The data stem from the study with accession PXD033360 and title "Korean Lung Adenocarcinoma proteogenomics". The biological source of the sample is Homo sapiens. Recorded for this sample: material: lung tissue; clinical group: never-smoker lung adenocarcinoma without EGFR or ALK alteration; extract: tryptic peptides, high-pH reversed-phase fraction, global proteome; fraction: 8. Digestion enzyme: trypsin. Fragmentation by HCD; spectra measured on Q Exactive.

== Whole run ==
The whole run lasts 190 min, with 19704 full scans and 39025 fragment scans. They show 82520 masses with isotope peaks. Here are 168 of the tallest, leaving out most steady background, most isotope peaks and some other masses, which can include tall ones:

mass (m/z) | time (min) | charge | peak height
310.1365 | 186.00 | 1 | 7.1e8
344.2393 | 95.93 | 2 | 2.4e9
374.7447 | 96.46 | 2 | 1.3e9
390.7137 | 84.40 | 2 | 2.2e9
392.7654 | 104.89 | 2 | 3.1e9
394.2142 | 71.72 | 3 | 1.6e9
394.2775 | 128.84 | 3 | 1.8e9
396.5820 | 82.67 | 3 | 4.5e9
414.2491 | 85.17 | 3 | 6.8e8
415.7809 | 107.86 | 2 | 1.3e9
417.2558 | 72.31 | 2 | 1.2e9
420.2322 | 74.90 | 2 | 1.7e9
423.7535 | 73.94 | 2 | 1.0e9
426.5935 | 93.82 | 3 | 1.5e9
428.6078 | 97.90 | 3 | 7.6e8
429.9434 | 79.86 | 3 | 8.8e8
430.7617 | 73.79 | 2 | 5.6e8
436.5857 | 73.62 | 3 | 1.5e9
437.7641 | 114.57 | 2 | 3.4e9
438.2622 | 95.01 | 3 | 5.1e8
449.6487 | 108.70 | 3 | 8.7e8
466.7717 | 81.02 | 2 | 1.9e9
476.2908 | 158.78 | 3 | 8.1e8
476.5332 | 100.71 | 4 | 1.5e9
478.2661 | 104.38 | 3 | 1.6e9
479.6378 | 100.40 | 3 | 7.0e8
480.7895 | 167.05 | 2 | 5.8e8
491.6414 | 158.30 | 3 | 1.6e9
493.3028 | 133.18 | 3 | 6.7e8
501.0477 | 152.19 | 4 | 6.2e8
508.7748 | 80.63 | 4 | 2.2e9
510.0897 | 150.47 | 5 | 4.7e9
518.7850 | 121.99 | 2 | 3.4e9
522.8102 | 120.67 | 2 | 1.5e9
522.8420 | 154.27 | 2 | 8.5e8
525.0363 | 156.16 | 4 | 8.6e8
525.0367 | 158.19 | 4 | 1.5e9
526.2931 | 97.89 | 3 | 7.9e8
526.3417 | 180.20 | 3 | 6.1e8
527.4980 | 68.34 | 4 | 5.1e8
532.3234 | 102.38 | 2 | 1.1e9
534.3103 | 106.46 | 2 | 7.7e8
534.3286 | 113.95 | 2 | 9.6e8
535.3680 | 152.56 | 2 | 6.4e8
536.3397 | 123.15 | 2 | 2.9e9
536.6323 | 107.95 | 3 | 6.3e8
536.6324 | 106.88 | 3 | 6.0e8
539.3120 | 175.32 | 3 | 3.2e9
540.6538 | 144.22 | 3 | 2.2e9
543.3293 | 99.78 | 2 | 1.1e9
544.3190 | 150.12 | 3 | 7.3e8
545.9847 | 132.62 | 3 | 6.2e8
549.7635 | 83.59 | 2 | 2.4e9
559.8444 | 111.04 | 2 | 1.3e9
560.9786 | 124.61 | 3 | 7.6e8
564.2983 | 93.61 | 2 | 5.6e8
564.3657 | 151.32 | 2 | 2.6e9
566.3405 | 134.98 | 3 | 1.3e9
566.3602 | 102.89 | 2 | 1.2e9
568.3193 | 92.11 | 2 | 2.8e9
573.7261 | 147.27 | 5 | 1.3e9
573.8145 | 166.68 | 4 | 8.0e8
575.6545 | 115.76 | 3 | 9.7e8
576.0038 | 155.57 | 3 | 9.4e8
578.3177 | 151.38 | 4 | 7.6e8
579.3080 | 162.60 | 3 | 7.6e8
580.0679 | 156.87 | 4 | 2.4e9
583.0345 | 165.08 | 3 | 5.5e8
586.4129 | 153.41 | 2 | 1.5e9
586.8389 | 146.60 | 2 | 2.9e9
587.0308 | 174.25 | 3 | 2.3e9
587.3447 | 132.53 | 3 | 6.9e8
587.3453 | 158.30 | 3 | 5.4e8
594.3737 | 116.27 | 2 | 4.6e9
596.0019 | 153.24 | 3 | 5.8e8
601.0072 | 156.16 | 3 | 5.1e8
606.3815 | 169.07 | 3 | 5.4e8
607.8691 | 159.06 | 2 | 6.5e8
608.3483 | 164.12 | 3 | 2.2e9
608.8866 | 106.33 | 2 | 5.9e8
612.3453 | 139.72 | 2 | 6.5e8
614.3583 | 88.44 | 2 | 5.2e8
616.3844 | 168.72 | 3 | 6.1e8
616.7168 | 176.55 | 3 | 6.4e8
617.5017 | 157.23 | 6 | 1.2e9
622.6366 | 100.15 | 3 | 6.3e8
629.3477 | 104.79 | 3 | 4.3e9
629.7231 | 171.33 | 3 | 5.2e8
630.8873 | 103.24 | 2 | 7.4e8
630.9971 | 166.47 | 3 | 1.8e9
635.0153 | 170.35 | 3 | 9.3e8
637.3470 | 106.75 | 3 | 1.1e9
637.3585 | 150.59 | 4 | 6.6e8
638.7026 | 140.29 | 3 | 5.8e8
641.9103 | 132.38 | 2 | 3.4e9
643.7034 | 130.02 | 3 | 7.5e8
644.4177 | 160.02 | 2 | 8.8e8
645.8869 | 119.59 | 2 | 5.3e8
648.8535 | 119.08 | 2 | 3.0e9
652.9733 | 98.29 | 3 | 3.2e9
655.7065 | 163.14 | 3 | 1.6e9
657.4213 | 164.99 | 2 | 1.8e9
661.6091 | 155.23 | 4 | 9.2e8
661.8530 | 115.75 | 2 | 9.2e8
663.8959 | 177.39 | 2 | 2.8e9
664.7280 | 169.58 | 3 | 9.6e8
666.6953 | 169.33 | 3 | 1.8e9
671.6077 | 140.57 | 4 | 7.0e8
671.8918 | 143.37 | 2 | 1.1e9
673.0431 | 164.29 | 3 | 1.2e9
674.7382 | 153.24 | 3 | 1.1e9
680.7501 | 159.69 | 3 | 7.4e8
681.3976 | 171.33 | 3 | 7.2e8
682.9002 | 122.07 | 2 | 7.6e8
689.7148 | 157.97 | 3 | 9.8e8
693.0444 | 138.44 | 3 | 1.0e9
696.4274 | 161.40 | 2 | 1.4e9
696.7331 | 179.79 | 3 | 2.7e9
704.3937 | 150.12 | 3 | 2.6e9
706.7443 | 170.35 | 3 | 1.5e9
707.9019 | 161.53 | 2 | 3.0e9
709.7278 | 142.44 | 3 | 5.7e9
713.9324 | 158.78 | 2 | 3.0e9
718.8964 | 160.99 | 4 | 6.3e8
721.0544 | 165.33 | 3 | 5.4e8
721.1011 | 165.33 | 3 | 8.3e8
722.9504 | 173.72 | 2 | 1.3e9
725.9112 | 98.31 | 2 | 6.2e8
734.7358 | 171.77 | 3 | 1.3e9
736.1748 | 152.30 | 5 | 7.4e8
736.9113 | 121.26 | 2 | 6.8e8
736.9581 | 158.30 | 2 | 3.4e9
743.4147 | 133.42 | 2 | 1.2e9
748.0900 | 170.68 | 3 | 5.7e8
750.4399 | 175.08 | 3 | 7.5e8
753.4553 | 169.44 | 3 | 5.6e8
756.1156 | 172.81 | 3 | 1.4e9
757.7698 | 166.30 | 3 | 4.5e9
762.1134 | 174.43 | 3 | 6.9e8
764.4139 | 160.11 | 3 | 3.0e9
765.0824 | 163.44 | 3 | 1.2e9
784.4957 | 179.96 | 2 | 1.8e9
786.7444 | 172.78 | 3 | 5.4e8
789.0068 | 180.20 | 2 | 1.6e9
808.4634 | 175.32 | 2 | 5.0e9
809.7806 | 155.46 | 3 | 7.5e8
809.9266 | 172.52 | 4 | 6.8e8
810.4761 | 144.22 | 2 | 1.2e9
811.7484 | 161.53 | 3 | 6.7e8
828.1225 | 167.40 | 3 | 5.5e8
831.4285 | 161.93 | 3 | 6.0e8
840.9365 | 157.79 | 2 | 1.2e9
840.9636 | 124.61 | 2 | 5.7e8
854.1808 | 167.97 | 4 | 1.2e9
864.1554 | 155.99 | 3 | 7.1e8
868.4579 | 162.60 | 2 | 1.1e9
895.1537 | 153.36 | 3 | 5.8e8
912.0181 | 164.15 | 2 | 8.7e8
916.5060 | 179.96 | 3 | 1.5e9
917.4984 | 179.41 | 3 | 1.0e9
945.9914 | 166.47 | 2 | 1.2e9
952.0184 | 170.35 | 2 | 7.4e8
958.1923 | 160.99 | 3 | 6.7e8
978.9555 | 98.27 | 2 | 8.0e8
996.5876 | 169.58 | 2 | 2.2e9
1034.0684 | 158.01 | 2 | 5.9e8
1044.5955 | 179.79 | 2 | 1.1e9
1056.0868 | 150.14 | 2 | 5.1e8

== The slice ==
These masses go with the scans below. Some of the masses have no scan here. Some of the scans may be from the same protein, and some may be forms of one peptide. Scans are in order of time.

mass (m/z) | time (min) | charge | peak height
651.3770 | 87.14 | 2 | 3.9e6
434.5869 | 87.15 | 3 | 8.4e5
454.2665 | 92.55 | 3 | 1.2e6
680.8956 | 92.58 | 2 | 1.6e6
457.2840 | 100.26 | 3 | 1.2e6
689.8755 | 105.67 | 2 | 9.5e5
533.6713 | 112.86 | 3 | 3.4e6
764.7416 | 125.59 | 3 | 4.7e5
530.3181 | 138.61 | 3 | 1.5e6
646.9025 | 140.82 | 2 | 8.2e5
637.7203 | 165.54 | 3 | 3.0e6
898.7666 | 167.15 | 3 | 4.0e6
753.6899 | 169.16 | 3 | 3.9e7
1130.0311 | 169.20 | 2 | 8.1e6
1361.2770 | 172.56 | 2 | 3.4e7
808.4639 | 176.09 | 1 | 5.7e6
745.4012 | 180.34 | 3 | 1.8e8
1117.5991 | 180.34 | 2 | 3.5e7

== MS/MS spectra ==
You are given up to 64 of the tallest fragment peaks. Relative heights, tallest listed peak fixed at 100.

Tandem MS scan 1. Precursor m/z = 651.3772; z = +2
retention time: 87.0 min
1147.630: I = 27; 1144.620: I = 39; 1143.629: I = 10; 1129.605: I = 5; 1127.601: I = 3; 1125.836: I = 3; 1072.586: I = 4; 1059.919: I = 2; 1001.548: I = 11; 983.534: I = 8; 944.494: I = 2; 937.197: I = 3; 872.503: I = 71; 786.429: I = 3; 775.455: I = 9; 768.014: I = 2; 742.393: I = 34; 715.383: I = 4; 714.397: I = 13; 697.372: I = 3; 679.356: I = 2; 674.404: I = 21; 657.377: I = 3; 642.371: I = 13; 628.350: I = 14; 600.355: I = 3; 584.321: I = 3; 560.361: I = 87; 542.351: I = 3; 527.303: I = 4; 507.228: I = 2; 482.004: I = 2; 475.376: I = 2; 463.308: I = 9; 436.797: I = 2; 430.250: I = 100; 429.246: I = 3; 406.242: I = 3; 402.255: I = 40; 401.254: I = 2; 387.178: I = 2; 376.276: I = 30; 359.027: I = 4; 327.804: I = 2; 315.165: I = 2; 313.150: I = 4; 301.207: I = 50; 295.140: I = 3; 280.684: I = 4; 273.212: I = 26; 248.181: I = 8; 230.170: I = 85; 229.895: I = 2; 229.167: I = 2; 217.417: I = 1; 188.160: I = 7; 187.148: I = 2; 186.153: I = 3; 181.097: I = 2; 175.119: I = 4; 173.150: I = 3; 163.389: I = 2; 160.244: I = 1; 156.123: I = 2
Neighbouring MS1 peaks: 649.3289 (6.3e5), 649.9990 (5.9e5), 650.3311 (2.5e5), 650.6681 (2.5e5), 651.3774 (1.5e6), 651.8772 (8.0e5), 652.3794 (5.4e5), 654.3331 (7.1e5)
Sequences that fit:
* [TMT6plex]-AEPTNPSK[TMT6plex] (almost certain, 99%)
From: Apoptosis-associated speck-like protein containing a CARD (PYCARD, Q9ULZ3)
Interpreted peaks:
230.170  tag ion
273.212  a1
295.140  int. PTN-H2O
301.207  b1
313.150  int. PTN
376.276  y1
402.255  a2
430.250  b2
463.308  y2
527.303  b3
542.351  y3-H2O
560.361  y3
600.355  a4
628.350  b4
642.371  parent-H2O²⁺
657.377  y4-NH3
674.404  y4
714.397  a5
742.393  b5
775.455  y5
872.503  y6
983.534  y7-H2O
1001.548  y7

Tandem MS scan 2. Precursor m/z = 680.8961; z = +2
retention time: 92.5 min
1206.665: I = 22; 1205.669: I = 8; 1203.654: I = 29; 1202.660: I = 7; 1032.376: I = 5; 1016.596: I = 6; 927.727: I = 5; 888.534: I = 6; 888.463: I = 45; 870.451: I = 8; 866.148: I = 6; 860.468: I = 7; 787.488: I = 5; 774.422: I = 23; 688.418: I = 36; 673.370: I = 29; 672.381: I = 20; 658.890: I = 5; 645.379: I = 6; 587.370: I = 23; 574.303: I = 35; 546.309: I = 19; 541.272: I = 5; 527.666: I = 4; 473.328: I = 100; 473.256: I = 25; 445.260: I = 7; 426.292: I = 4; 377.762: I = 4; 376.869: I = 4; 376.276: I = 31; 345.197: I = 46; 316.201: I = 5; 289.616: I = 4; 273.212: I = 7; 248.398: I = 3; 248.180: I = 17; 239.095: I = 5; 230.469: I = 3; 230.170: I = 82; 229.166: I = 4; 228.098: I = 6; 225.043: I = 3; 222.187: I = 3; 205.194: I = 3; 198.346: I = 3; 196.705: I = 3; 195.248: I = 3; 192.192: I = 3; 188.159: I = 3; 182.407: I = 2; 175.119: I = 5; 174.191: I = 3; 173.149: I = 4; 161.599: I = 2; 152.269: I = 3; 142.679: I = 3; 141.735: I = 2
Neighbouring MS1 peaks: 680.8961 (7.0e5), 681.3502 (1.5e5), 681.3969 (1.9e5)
Sequences that fit:
* [TMT6plex]-DQTVTNPK[TMT6plex] (almost certain, 99%)
From: Neurobeachin-like protein 1 (NBEAL1, Q6ZS30)
Interpreted peaks:
230.170  tag ion
345.197  b1
376.276  y1
445.260  a2
473.256  b2
473.328  y2
546.309  a3
574.303  b3
587.370  y3
645.379  a4
672.381  parent-NH3²⁺
673.370  b4
688.418  y4
774.422  b5
787.488  y5
860.468  a6
870.451  b6-H2O
888.463  b6
888.534  y6
1016.596  y7

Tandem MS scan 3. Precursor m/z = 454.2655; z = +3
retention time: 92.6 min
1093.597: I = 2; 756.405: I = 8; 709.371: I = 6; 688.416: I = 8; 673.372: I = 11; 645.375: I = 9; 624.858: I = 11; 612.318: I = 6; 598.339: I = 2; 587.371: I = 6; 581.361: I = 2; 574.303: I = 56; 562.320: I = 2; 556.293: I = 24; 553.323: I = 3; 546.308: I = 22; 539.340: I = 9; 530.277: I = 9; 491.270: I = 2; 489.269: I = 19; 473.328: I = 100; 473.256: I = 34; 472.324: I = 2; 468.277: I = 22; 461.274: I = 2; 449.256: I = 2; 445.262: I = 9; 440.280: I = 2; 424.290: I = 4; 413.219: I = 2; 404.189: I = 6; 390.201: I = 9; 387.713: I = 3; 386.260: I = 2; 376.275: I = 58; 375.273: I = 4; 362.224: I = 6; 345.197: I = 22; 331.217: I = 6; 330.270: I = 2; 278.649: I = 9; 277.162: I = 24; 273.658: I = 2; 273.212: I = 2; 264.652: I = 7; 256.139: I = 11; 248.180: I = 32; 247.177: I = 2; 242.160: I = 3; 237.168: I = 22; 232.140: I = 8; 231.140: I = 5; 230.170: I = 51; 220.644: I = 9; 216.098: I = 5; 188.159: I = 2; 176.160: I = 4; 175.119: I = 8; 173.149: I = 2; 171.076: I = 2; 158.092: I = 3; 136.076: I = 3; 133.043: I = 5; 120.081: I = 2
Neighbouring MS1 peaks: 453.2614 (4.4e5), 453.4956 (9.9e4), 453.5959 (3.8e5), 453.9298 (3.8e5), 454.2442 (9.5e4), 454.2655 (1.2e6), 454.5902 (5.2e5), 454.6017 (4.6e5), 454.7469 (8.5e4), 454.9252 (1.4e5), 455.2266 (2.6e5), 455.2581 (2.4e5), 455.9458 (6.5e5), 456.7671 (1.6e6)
The same neutral mass as scan 2, at another charge and at about the same time. Recurring here: scan 2's b1, b2, b3, b4, y1, y2, y3 and y4.
Sequences that fit:
* [TMT6plex]-DQTVTNPK[TMT6plex] (almost certain, 99%)
From: Neurobeachin-like protein 1 (NBEAL1, Q6ZS30)
Interpreted peaks:
216.098  int. TN
230.170  tag ion
237.168  y2²⁺
345.197  b1
376.275  y1
445.262  a2
473.256  b2
473.328  y2
546.308  a3
556.293  b3-H2O
574.303  b3
587.371  y3
645.375  a4
673.372  b4
688.416  y4
756.405  b5-H2O

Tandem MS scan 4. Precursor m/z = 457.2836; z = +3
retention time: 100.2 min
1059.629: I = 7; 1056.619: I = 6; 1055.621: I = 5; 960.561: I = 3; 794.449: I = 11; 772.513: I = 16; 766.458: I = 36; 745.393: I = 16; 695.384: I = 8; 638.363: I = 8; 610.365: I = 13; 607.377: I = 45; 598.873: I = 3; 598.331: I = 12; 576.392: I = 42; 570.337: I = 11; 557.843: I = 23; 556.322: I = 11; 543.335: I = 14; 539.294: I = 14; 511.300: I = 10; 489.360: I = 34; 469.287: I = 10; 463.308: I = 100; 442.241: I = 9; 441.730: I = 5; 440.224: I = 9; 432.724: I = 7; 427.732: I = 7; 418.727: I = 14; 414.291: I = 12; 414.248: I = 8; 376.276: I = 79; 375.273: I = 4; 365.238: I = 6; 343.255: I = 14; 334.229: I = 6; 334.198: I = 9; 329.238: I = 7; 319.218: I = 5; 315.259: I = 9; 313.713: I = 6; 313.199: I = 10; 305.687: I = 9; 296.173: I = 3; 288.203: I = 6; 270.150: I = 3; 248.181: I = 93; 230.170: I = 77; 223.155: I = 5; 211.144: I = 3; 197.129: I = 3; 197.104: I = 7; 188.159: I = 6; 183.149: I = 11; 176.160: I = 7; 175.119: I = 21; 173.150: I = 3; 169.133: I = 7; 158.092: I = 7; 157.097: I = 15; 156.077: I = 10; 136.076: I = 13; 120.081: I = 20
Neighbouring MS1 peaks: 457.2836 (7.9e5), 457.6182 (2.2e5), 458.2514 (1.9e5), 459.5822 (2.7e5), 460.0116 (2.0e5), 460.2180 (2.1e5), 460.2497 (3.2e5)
Sequences that fit:
* GVVGREPVLSK[TMT6plex] (almost certain, 99%)
From: Polymerase delta-interacting protein 2 (POLDIP2, Q9Y2S7)
Interpreted peaks:
157.097  b2
223.155  y2-H2O²⁺
230.170  tag ion
313.199  int. VGR
376.276  y1
440.224  int. GREP
442.241  int. VGRE
463.308  y2
469.287  b5
557.843  y8²⁺
570.337  a6
576.392  y3
598.331  b6
607.377  y9²⁺
695.384  b7
766.458  a8
772.513  y5
794.449  b8

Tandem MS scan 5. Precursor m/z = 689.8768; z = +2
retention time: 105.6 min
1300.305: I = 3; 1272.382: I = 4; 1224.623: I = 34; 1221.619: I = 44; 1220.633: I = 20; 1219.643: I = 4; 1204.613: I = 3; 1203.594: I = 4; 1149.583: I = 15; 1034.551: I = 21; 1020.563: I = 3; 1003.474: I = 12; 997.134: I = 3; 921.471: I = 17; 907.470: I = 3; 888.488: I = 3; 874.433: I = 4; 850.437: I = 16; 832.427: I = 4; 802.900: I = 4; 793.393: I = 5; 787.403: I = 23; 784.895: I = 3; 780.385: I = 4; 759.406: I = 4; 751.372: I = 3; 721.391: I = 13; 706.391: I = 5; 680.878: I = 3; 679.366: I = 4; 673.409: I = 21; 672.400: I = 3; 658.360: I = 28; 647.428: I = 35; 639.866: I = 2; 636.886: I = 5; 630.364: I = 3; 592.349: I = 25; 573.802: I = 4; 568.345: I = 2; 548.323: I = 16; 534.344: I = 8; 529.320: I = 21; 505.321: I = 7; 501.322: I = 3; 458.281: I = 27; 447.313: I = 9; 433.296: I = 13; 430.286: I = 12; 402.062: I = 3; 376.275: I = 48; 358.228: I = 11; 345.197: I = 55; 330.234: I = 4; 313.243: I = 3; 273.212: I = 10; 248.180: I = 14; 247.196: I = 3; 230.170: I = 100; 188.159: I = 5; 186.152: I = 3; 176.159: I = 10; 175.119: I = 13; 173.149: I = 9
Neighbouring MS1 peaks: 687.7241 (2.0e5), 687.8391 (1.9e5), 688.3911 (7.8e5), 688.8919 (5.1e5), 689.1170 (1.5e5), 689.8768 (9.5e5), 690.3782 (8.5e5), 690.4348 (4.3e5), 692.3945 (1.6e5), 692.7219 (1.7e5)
Sequences that fit:
* [TMT6plex]-DLAEESEK[TMT6plex] (almost certain, 99%)
From: Protein KHNYN (KHNYN, O15037)
Interpreted peaks:
230.170  tag ion
345.197  b1
376.275  y1
430.286  a2
458.281  b2
501.322  a3
505.321  y2
529.320  b3
592.349  y3
630.364  a4
658.360  b4
680.878  parent-H2O²⁺
721.391  y4
759.406  a5
787.403  b5
832.427  y5-H2O
850.437  y5
874.433  b6
921.471  y6
1003.474  b7
1034.551  y7

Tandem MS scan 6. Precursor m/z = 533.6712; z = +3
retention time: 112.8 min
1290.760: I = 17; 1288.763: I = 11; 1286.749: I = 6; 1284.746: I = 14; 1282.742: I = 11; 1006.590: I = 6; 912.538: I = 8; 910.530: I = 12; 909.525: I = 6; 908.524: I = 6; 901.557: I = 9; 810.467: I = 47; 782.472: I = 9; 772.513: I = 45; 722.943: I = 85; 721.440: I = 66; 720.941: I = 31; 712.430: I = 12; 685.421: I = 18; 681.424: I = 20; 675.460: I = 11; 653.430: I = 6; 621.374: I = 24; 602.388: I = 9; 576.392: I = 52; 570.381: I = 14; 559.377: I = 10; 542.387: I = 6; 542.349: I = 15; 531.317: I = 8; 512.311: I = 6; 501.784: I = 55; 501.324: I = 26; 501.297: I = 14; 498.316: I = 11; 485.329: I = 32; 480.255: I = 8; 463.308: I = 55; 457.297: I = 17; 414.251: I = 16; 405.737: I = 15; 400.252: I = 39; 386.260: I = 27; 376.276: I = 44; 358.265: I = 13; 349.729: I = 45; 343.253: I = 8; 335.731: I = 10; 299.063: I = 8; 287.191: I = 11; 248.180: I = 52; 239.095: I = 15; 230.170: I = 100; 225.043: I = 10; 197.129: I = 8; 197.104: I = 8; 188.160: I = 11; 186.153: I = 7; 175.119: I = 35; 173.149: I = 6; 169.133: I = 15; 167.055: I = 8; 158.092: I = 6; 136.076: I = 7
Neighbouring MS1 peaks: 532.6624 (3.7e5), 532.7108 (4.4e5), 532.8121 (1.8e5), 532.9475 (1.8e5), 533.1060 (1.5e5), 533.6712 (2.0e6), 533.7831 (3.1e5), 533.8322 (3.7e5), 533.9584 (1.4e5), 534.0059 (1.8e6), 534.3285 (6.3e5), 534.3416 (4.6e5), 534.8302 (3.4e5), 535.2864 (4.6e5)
Compared with scan 4, the neutral mass is about 229.16 Da heavier. The peaks in common include that scan's y1, y2, y3 and y5. Shifted by that mass: scan 4's b2 to 386.260.
Sequences that fit:
* [TMT6plex]-GVVGREPVLSK[TMT6plex] (almost certain, 99%)
From: Polymerase delta-interacting protein 2 (POLDIP2, Q9Y2S7)
Interpreted peaks:
230.170  tag ion
287.191  b1
349.729  b5²⁺
358.265  a2
376.276  y1
386.260  b2
405.737  b6-NH3²⁺
414.251  b6²⁺
463.308  y2
485.329  b3
512.311  b8²⁺
542.349  b4
576.392  y3
675.460  y4
681.424  b5-NH3
772.513  y5
810.467  b6-NH3
901.557  y6
1006.590  b8-NH3

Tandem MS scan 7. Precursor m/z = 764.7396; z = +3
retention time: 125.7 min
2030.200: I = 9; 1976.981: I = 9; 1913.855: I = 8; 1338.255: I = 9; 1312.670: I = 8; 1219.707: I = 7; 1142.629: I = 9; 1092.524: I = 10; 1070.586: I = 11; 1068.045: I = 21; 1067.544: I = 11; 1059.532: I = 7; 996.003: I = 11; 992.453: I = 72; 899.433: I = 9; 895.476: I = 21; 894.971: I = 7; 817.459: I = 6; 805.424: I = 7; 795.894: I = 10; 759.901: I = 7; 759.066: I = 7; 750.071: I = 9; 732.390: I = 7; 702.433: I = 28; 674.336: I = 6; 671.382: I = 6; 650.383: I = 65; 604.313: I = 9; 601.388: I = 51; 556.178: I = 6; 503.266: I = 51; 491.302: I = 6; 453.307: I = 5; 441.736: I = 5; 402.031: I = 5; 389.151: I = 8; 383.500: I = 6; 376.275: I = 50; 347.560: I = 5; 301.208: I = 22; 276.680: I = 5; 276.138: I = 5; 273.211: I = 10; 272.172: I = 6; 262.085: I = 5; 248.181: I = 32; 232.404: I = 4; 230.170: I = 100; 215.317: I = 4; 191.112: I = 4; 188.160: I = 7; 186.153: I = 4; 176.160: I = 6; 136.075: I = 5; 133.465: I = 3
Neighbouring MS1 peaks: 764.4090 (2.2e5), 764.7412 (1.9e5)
Sequences that fit:
* [TMT6plex]-ASDTC[Carbamidomethyl]LDVIGGRDTPGAK[TMT6plex] via the M+1 peak (highly likely, 90%)
From: Very large A-kinase anchor protein (CRYBG3, Q68DQ2)
Interpreted peaks:
230.170  tag ion
262.085  int. TC[Carbamidomethyl]
273.211  a1
301.208  b1
376.275  y1
389.151  int. C[Carbamidomethyl]LD
503.266  b3
601.388  y4
604.313  b4
650.383  y11²⁺
702.433  y5
817.459  y6
894.971  y15²⁺
895.476  y15²⁺+i
992.453  b7
996.003  y17²⁺
1070.586  y9-NH3

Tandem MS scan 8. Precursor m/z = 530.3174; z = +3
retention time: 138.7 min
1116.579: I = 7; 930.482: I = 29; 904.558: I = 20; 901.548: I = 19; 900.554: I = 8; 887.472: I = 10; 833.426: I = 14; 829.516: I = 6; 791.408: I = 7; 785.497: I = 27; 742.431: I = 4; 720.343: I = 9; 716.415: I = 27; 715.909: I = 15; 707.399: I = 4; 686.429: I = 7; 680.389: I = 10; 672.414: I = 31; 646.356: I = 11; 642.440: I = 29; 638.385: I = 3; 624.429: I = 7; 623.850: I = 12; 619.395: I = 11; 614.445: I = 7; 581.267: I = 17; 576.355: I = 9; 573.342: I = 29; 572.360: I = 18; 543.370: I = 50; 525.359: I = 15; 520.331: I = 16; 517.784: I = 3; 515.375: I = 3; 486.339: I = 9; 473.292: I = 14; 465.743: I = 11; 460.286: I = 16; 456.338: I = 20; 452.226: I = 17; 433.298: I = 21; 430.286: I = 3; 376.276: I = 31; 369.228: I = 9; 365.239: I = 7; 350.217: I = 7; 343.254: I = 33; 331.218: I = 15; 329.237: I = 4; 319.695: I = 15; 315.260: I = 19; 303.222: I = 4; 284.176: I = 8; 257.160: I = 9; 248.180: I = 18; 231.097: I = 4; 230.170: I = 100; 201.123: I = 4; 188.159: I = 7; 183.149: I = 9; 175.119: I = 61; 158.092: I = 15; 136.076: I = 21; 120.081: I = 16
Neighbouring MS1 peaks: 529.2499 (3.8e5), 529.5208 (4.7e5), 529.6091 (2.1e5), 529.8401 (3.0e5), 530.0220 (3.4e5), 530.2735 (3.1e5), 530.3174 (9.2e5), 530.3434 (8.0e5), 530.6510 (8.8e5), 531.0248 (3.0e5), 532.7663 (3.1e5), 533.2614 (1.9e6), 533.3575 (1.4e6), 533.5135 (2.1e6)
Sequences that fit:
* [TMT6plex]-LLSVPLREGYGR (almost certain, 99%)
From: Apoptosis-associated speck-like protein containing a CARD (PYCARD, Q9ULZ3)
Interpreted peaks:
136.076  imm(Y)
158.092  y1-NH3
175.119  y1
230.170  tag ion
315.260  a1
343.254  b1
452.226  y4
456.338  b2
465.743  y8-NH3²⁺
515.375  a3
525.359  b3-H2O
543.370  b3
581.267  y5
614.445  a4
623.850  y11²⁺
624.429  b4-H2O
642.440  b4
720.343  y6-NH3
833.426  y7-NH3
930.482  y8-NH3
1116.579  y10-NH3
Apparently also in the isolation window: [TMT6plex]-TEIIVPEAEK[TMT6plex]/3 at m/z 529.65, with y1 376.276, b3 573.342, y3 576.355, b4 686.429, b5 785.497

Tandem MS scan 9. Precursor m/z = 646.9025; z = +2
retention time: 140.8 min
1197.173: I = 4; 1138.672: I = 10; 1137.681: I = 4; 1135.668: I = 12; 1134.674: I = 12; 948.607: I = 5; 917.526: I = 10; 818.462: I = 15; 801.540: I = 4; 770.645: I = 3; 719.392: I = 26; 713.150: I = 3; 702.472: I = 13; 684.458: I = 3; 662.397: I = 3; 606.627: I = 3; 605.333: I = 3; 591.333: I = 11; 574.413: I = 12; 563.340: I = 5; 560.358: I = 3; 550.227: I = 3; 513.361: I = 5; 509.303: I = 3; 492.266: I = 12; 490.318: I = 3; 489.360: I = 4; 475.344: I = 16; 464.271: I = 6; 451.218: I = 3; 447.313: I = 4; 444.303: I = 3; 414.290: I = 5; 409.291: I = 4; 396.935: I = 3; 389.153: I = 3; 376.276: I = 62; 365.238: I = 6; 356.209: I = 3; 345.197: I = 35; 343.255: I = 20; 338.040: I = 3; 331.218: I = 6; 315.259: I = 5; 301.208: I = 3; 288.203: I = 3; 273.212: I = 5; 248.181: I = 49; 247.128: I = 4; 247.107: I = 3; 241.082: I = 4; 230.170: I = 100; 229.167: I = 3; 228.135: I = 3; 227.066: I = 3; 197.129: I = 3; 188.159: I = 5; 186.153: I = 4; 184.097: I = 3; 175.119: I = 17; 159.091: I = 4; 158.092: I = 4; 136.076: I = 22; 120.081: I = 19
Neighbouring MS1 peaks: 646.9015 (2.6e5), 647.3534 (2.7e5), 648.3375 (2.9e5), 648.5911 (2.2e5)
Sequences that fit:
* [TMT6plex]-DFVQVVK[TMT6plex] (almost certain, 99%)
From: TPR and ankyrin repeat-containing protein 1 (TRANK1, O15050)
Interpreted peaks:
120.081  imm(F)
230.170  tag ion
345.197  b1
376.276  y1
464.271  a2
475.344  y2
492.266  b2
563.340  a3
574.413  y3
591.333  b3
684.458  y4-H2O
702.472  y4
719.392  b4
801.540  y5
818.462  b5
917.526  b6
948.607  y6

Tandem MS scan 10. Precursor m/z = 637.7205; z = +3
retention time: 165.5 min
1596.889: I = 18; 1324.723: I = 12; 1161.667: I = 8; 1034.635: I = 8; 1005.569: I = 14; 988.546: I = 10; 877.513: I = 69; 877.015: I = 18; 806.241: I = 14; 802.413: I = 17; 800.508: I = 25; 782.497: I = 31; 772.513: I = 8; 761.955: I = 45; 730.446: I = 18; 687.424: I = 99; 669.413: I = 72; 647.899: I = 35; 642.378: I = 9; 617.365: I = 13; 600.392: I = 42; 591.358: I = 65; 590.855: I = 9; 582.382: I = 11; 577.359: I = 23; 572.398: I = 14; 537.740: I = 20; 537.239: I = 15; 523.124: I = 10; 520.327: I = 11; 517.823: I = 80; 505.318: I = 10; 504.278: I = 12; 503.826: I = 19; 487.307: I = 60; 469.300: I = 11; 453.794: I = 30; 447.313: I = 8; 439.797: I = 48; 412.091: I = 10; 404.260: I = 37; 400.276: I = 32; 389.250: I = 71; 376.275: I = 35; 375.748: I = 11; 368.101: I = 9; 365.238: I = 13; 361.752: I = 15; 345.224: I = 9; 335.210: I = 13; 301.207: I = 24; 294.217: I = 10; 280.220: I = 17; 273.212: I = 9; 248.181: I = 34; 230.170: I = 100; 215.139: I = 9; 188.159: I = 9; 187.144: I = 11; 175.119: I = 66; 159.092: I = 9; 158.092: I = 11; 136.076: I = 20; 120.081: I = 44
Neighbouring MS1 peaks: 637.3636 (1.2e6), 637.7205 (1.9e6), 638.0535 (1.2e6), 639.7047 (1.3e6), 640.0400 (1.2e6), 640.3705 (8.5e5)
Sequences that fit:
* [TMT6plex]-K[TMT6plex]YGVQFLLDTLR (almost certain, 99%)
From: Neurobeachin-like protein 1 (NBEAL1, Q6ZS30)
Interpreted peaks:
120.081  imm(F)
136.076  imm(Y)
158.092  y1-NH3
175.119  y1
187.144  int. TL-CO
215.139  int. TL
230.170  tag ion
294.217  b1²⁺
375.748  b2²⁺
389.250  y3
404.260  b3²⁺
453.794  b4²⁺
504.278  y4
517.823  b5²⁺
591.358  b6²⁺
617.365  y5
647.899  b7²⁺
730.446  y6
761.955  b9²⁺
877.513  y7
988.546  y8-NH3
1005.569  y8
1034.635  b5
1161.667  y10
1324.723  y11

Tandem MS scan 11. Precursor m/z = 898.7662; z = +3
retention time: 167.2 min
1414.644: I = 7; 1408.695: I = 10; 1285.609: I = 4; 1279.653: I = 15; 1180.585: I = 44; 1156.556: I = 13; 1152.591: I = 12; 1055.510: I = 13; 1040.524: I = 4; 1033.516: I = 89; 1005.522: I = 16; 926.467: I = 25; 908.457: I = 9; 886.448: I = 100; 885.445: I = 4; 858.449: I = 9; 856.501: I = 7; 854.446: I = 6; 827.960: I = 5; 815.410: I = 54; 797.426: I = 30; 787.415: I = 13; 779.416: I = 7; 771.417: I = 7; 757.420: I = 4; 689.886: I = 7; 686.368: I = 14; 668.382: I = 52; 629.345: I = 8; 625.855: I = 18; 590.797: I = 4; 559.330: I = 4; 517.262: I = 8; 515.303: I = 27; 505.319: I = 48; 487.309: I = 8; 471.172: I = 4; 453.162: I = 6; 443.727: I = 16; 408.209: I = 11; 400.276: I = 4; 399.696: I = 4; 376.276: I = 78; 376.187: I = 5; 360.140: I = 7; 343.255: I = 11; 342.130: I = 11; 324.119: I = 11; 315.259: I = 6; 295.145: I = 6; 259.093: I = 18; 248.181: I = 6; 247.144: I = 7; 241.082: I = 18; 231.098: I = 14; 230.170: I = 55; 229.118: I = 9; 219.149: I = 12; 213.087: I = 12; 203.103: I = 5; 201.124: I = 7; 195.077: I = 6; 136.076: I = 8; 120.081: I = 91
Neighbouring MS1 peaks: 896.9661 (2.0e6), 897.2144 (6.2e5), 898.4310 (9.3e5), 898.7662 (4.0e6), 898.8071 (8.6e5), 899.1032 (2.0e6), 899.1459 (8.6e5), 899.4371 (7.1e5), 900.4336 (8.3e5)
Sequences that fit:
* [TMT6plex]-LGDNGEAFFVEETEEEYEK[TMT6plex] via the M+1 peak (almost certain, 99%)
From: Phosphatidate phosphatase LPIN2 (LPIN2, Q92539)
Interpreted peaks:
120.081  imm(F)
136.076  imm(Y)
201.124  int. VE-CO
203.103  int. ET-CO
213.087  int. ET-H2O
219.149  int. FV-CO
229.118  int. VE
230.170  tag ion
231.098  int. ET
241.082  int. EE-H2O
247.144  int. FV
259.093  int. EE
295.145  int. FF
315.259  a1
342.130  int. EET-H2O
343.255  b1
360.140  int. EET
376.187  int. FVE
376.276  y1
400.276  b2
487.309  a3
505.319  y2
515.303  b3
629.345  b4
668.382  y3
686.368  b5
779.416  y4-H2O
787.415  a6
797.426  y4
815.410  b6
858.449  a7
886.448  b7
908.457  y5-H2O
926.467  y5
1005.522  a8
1033.516  b8
1055.510  y6
1152.591  a9
1156.556  y7
1180.585  b9
1279.653  b10
1285.609  y8
1408.695  b11
1414.644  y9

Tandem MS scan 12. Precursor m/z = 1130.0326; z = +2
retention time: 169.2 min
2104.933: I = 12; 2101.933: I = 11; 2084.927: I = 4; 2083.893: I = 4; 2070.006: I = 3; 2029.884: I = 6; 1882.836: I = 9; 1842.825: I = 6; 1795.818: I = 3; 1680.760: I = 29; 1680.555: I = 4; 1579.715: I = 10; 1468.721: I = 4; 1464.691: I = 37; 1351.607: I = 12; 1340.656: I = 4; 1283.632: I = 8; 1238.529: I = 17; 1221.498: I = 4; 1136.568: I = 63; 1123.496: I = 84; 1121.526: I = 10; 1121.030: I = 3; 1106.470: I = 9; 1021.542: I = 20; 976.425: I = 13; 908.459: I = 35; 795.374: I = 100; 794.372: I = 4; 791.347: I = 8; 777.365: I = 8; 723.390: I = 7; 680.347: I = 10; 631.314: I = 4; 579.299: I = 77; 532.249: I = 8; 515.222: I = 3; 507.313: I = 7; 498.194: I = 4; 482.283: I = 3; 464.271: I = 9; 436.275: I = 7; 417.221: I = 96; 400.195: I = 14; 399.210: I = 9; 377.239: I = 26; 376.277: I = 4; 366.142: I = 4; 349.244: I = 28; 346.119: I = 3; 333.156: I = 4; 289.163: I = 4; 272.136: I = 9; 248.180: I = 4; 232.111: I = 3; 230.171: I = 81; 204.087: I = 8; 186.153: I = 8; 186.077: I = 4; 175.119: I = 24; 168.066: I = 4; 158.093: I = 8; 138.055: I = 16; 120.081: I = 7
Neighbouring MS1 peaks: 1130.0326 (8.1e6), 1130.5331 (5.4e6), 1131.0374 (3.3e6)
Sequences that fit:
* [TMT6plex]-FSDTDLLDFGQC[Carbamidomethyl]VDQNR (almost certain, 99%)
From: N-acetylneuraminate lyase (NPL, Q9BXD5)
Interpreted peaks:
120.081  imm(F)
158.093  y1-NH3
175.119  y1
230.171  tag ion
272.136  y2-NH3
289.163  y2
333.156  int. FGQ
346.119  int. GQC[Carbamidomethyl]
349.244  a1
377.239  b1
399.210  y3-H2O
400.195  y3-NH3
417.221  y3
436.275  a2
464.271  b2
515.222  y4-NH3
532.249  y4
579.299  b3
631.314  y5
680.347  b4
777.365  b5-H2O
791.347  y6
795.374  b5
908.459  b6
976.425  y8
1021.542  b7
1106.470  y9-NH3
1121.030  parent-H2O²⁺
1121.526  parent-NH3²⁺
1123.496  y9
1136.568  b8
1221.498  y10-NH3
1238.529  y10
1283.632  b9
1340.656  b10
1351.607  y11
1464.691  y12
1468.721  b11
1579.715  y13
1680.760  y14
1882.836  y16

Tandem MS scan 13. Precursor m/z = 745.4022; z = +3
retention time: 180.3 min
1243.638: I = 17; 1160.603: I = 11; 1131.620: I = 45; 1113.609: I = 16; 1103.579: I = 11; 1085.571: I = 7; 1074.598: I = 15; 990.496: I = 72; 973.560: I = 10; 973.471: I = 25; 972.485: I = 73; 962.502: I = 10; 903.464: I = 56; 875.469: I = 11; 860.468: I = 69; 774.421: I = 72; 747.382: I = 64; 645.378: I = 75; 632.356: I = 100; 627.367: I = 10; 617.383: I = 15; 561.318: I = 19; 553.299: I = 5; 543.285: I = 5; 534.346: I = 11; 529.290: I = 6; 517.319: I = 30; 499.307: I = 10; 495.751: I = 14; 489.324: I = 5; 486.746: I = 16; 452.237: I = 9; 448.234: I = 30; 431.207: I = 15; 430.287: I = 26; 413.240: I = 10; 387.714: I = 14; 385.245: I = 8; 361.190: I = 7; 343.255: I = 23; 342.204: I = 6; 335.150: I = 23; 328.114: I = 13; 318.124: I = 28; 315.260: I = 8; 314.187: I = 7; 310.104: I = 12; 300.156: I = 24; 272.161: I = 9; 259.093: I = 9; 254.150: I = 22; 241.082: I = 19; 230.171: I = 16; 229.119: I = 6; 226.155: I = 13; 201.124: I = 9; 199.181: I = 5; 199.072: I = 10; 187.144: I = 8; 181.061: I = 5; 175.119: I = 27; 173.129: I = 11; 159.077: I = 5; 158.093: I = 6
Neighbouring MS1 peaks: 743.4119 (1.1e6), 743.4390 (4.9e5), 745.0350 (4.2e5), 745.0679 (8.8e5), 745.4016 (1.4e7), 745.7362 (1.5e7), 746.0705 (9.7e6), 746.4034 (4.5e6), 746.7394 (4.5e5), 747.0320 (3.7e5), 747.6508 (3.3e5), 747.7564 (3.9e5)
Sequences that fit:
* [TMT6plex]-LSSQEESIGTLLDAIIC[Carbamidomethyl]R (almost certain, 99%)
From: EKC/KEOPS complex subunit TPRKB (TPRKB, Q9Y3C4)
Interpreted peaks:
158.093  y1-NH3
159.077  int. GT
173.129  int. SI-CO
175.119  y1
201.124  int. SI
229.119  int. LD
230.171  tag ion
241.082  int. EE-H2O
254.150  int. IGT-H2O
259.093  int. EE
272.161  int. IGT
300.156  int. LDA
315.260  a1
318.124  y2-NH3
335.150  y2
342.204  int. LLD
343.255  b1
385.245  int. IGTL
413.240  int. LLDA
430.287  b2
431.207  y3-NH3
448.234  y3
489.324  a3
499.307  b3-H2O
517.319  b3
529.290  y9-NH3²⁺
561.318  y4
617.383  a4
627.367  b4-H2O
632.356  y5
645.378  b4
747.382  y6
774.421  b5
860.468  y7
875.469  a6
903.464  b6
962.502  a7
972.485  b7-H2O
973.471  b7-NH3
973.560  y8
990.496  b7
1074.598  y9
1085.571  b8-H2O
1103.579  b8
1113.609  y10-H2O
1131.620  y10
1160.603  b9
1243.638  b10-H2O

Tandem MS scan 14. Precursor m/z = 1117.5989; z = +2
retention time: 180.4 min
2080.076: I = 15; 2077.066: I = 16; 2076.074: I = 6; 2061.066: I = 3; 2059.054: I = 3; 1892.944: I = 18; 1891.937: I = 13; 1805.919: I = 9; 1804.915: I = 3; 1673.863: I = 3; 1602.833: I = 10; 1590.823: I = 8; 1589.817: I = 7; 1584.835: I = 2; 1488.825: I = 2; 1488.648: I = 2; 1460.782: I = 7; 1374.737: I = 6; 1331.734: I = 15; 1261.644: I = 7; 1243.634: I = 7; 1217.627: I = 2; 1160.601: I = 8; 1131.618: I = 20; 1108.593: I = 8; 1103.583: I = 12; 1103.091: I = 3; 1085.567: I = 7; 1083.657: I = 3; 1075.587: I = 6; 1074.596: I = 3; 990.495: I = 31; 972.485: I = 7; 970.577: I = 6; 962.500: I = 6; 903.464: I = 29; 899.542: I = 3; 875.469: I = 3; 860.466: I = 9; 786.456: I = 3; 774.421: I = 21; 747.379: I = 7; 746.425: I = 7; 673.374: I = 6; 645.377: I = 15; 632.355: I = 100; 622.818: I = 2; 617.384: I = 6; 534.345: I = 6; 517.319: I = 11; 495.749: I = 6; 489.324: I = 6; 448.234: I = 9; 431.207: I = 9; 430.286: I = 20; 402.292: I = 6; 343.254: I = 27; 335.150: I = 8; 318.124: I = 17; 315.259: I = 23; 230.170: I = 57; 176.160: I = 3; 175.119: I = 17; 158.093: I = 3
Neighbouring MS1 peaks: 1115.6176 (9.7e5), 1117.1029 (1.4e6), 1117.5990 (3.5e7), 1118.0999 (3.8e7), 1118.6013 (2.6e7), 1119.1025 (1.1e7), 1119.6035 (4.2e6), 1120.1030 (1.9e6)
Same neutral mass as scan 13, at another charge and at about the same time. Shared peaks include scan 13's y1, y2, y3, y5, y6, y7, y9 and y10.
Sequences that fit:
* [TMT6plex]-LSSQEESIGTLLDAIIC[Carbamidomethyl]R (almost certain, 99%)
From: EKC/KEOPS complex subunit TPRKB (TPRKB, Q9Y3C4)
Interpreted peaks:
158.093  y1-NH3
175.119  y1
230.170  tag ion
315.259  a1
318.124  y2-NH3
335.150  y2
343.254  b1
402.292  a2
430.286  b2
431.207  y3-NH3
448.234  y3
489.324  a3
517.319  b3
617.384  a4
632.355  y5
645.377  b4
746.425  a5
747.379  y6
774.421  b5
860.466  y7
875.469  a6
903.464  b6
962.500  a7
972.485  b7-H2O
990.495  b7
1074.596  y9
1075.587  a8
1085.567  b8-H2O
1103.583  b8
1108.593  parent-H2O²⁺
1131.618  y10
1160.601  b9
1243.634  b10-H2O
1261.644  b10
1331.734  y12
1374.737  b11
1460.782  y13
1584.835  b13-H2O
1589.817  y14
1590.823  y14+i
1602.833  b13
1804.915  y16
1891.937  y17
1892.944  y17+i

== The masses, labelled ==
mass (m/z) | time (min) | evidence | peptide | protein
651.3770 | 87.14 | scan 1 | [TMT6plex]-AEPTNPSK[TMT6plex] | PYCARD
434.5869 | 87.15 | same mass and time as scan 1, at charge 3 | [TMT6plex]-AEPTNPSK[TMT6plex] | PYCARD
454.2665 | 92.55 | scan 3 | [TMT6plex]-DQTVTNPK[TMT6plex] | NBEAL1
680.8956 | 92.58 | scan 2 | [TMT6plex]-DQTVTNPK[TMT6plex] | NBEAL1
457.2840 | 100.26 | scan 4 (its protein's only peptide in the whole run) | GVVGREPVLSK[TMT6plex] | POLDIP2 (rests on one peptide)
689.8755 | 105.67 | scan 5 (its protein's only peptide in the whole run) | [TMT6plex]-DLAEESEK[TMT6plex] | KHNYN (rests on one peptide)
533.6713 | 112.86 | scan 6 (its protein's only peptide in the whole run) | [TMT6plex]-GVVGREPVLSK[TMT6plex] | POLDIP2 (rests on one peptide)
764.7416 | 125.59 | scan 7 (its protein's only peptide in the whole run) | [TMT6plex]-ASDTC[Carbamidomethyl]LDVIGGRDTPGAK[TMT6plex] via the M+1 peak | CRYBG3 (rests on one peptide)
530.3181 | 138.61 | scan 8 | [TMT6plex]-LLSVPLREGYGR | PYCARD
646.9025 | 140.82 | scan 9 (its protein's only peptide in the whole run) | [TMT6plex]-DFVQVVK[TMT6plex] | TRANK1 (rests on one peptide)
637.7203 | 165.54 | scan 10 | [TMT6plex]-K[TMT6plex]YGVQFLLDTLR | NBEAL1
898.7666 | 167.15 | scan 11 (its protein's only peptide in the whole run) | [TMT6plex]-LGDNGEAFFVEETEEEYEK[TMT6plex] via the M+1 peak | LPIN2 (rests on one peptide)
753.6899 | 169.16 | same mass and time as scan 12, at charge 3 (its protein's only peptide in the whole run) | [TMT6plex]-FSDTDLLDFGQC[Carbamidomethyl]VDQNR | NPL (rests on one peptide)
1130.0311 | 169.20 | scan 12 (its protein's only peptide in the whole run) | [TMT6plex]-FSDTDLLDFGQC[Carbamidomethyl]VDQNR | NPL (rests on one peptide)
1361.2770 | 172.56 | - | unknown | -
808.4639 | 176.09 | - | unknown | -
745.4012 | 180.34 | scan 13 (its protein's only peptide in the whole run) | [TMT6plex]-LSSQEESIGTLLDAIIC[Carbamidomethyl]R | TPRKB (rests on one peptide)
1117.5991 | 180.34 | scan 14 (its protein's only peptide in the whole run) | [TMT6plex]-LSSQEESIGTLLDAIIC[Carbamidomethyl]R | TPRKB (rests on one peptide)

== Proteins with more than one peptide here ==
- Scans 1 and 8: 2 peptides of Apoptosis-associated speck-like protein containing a CARD (PYCARD, Q9ULZ3). These scans cover residues 27-38 and 151-158 of its 195 residues.
- Scans 2, 3 and 10: 2 peptides of Neurobeachin-like protein 1 (NBEAL1, Q6ZS30). These scans cover residues 1039-1050 and 2377-2384 of its 2694 residues.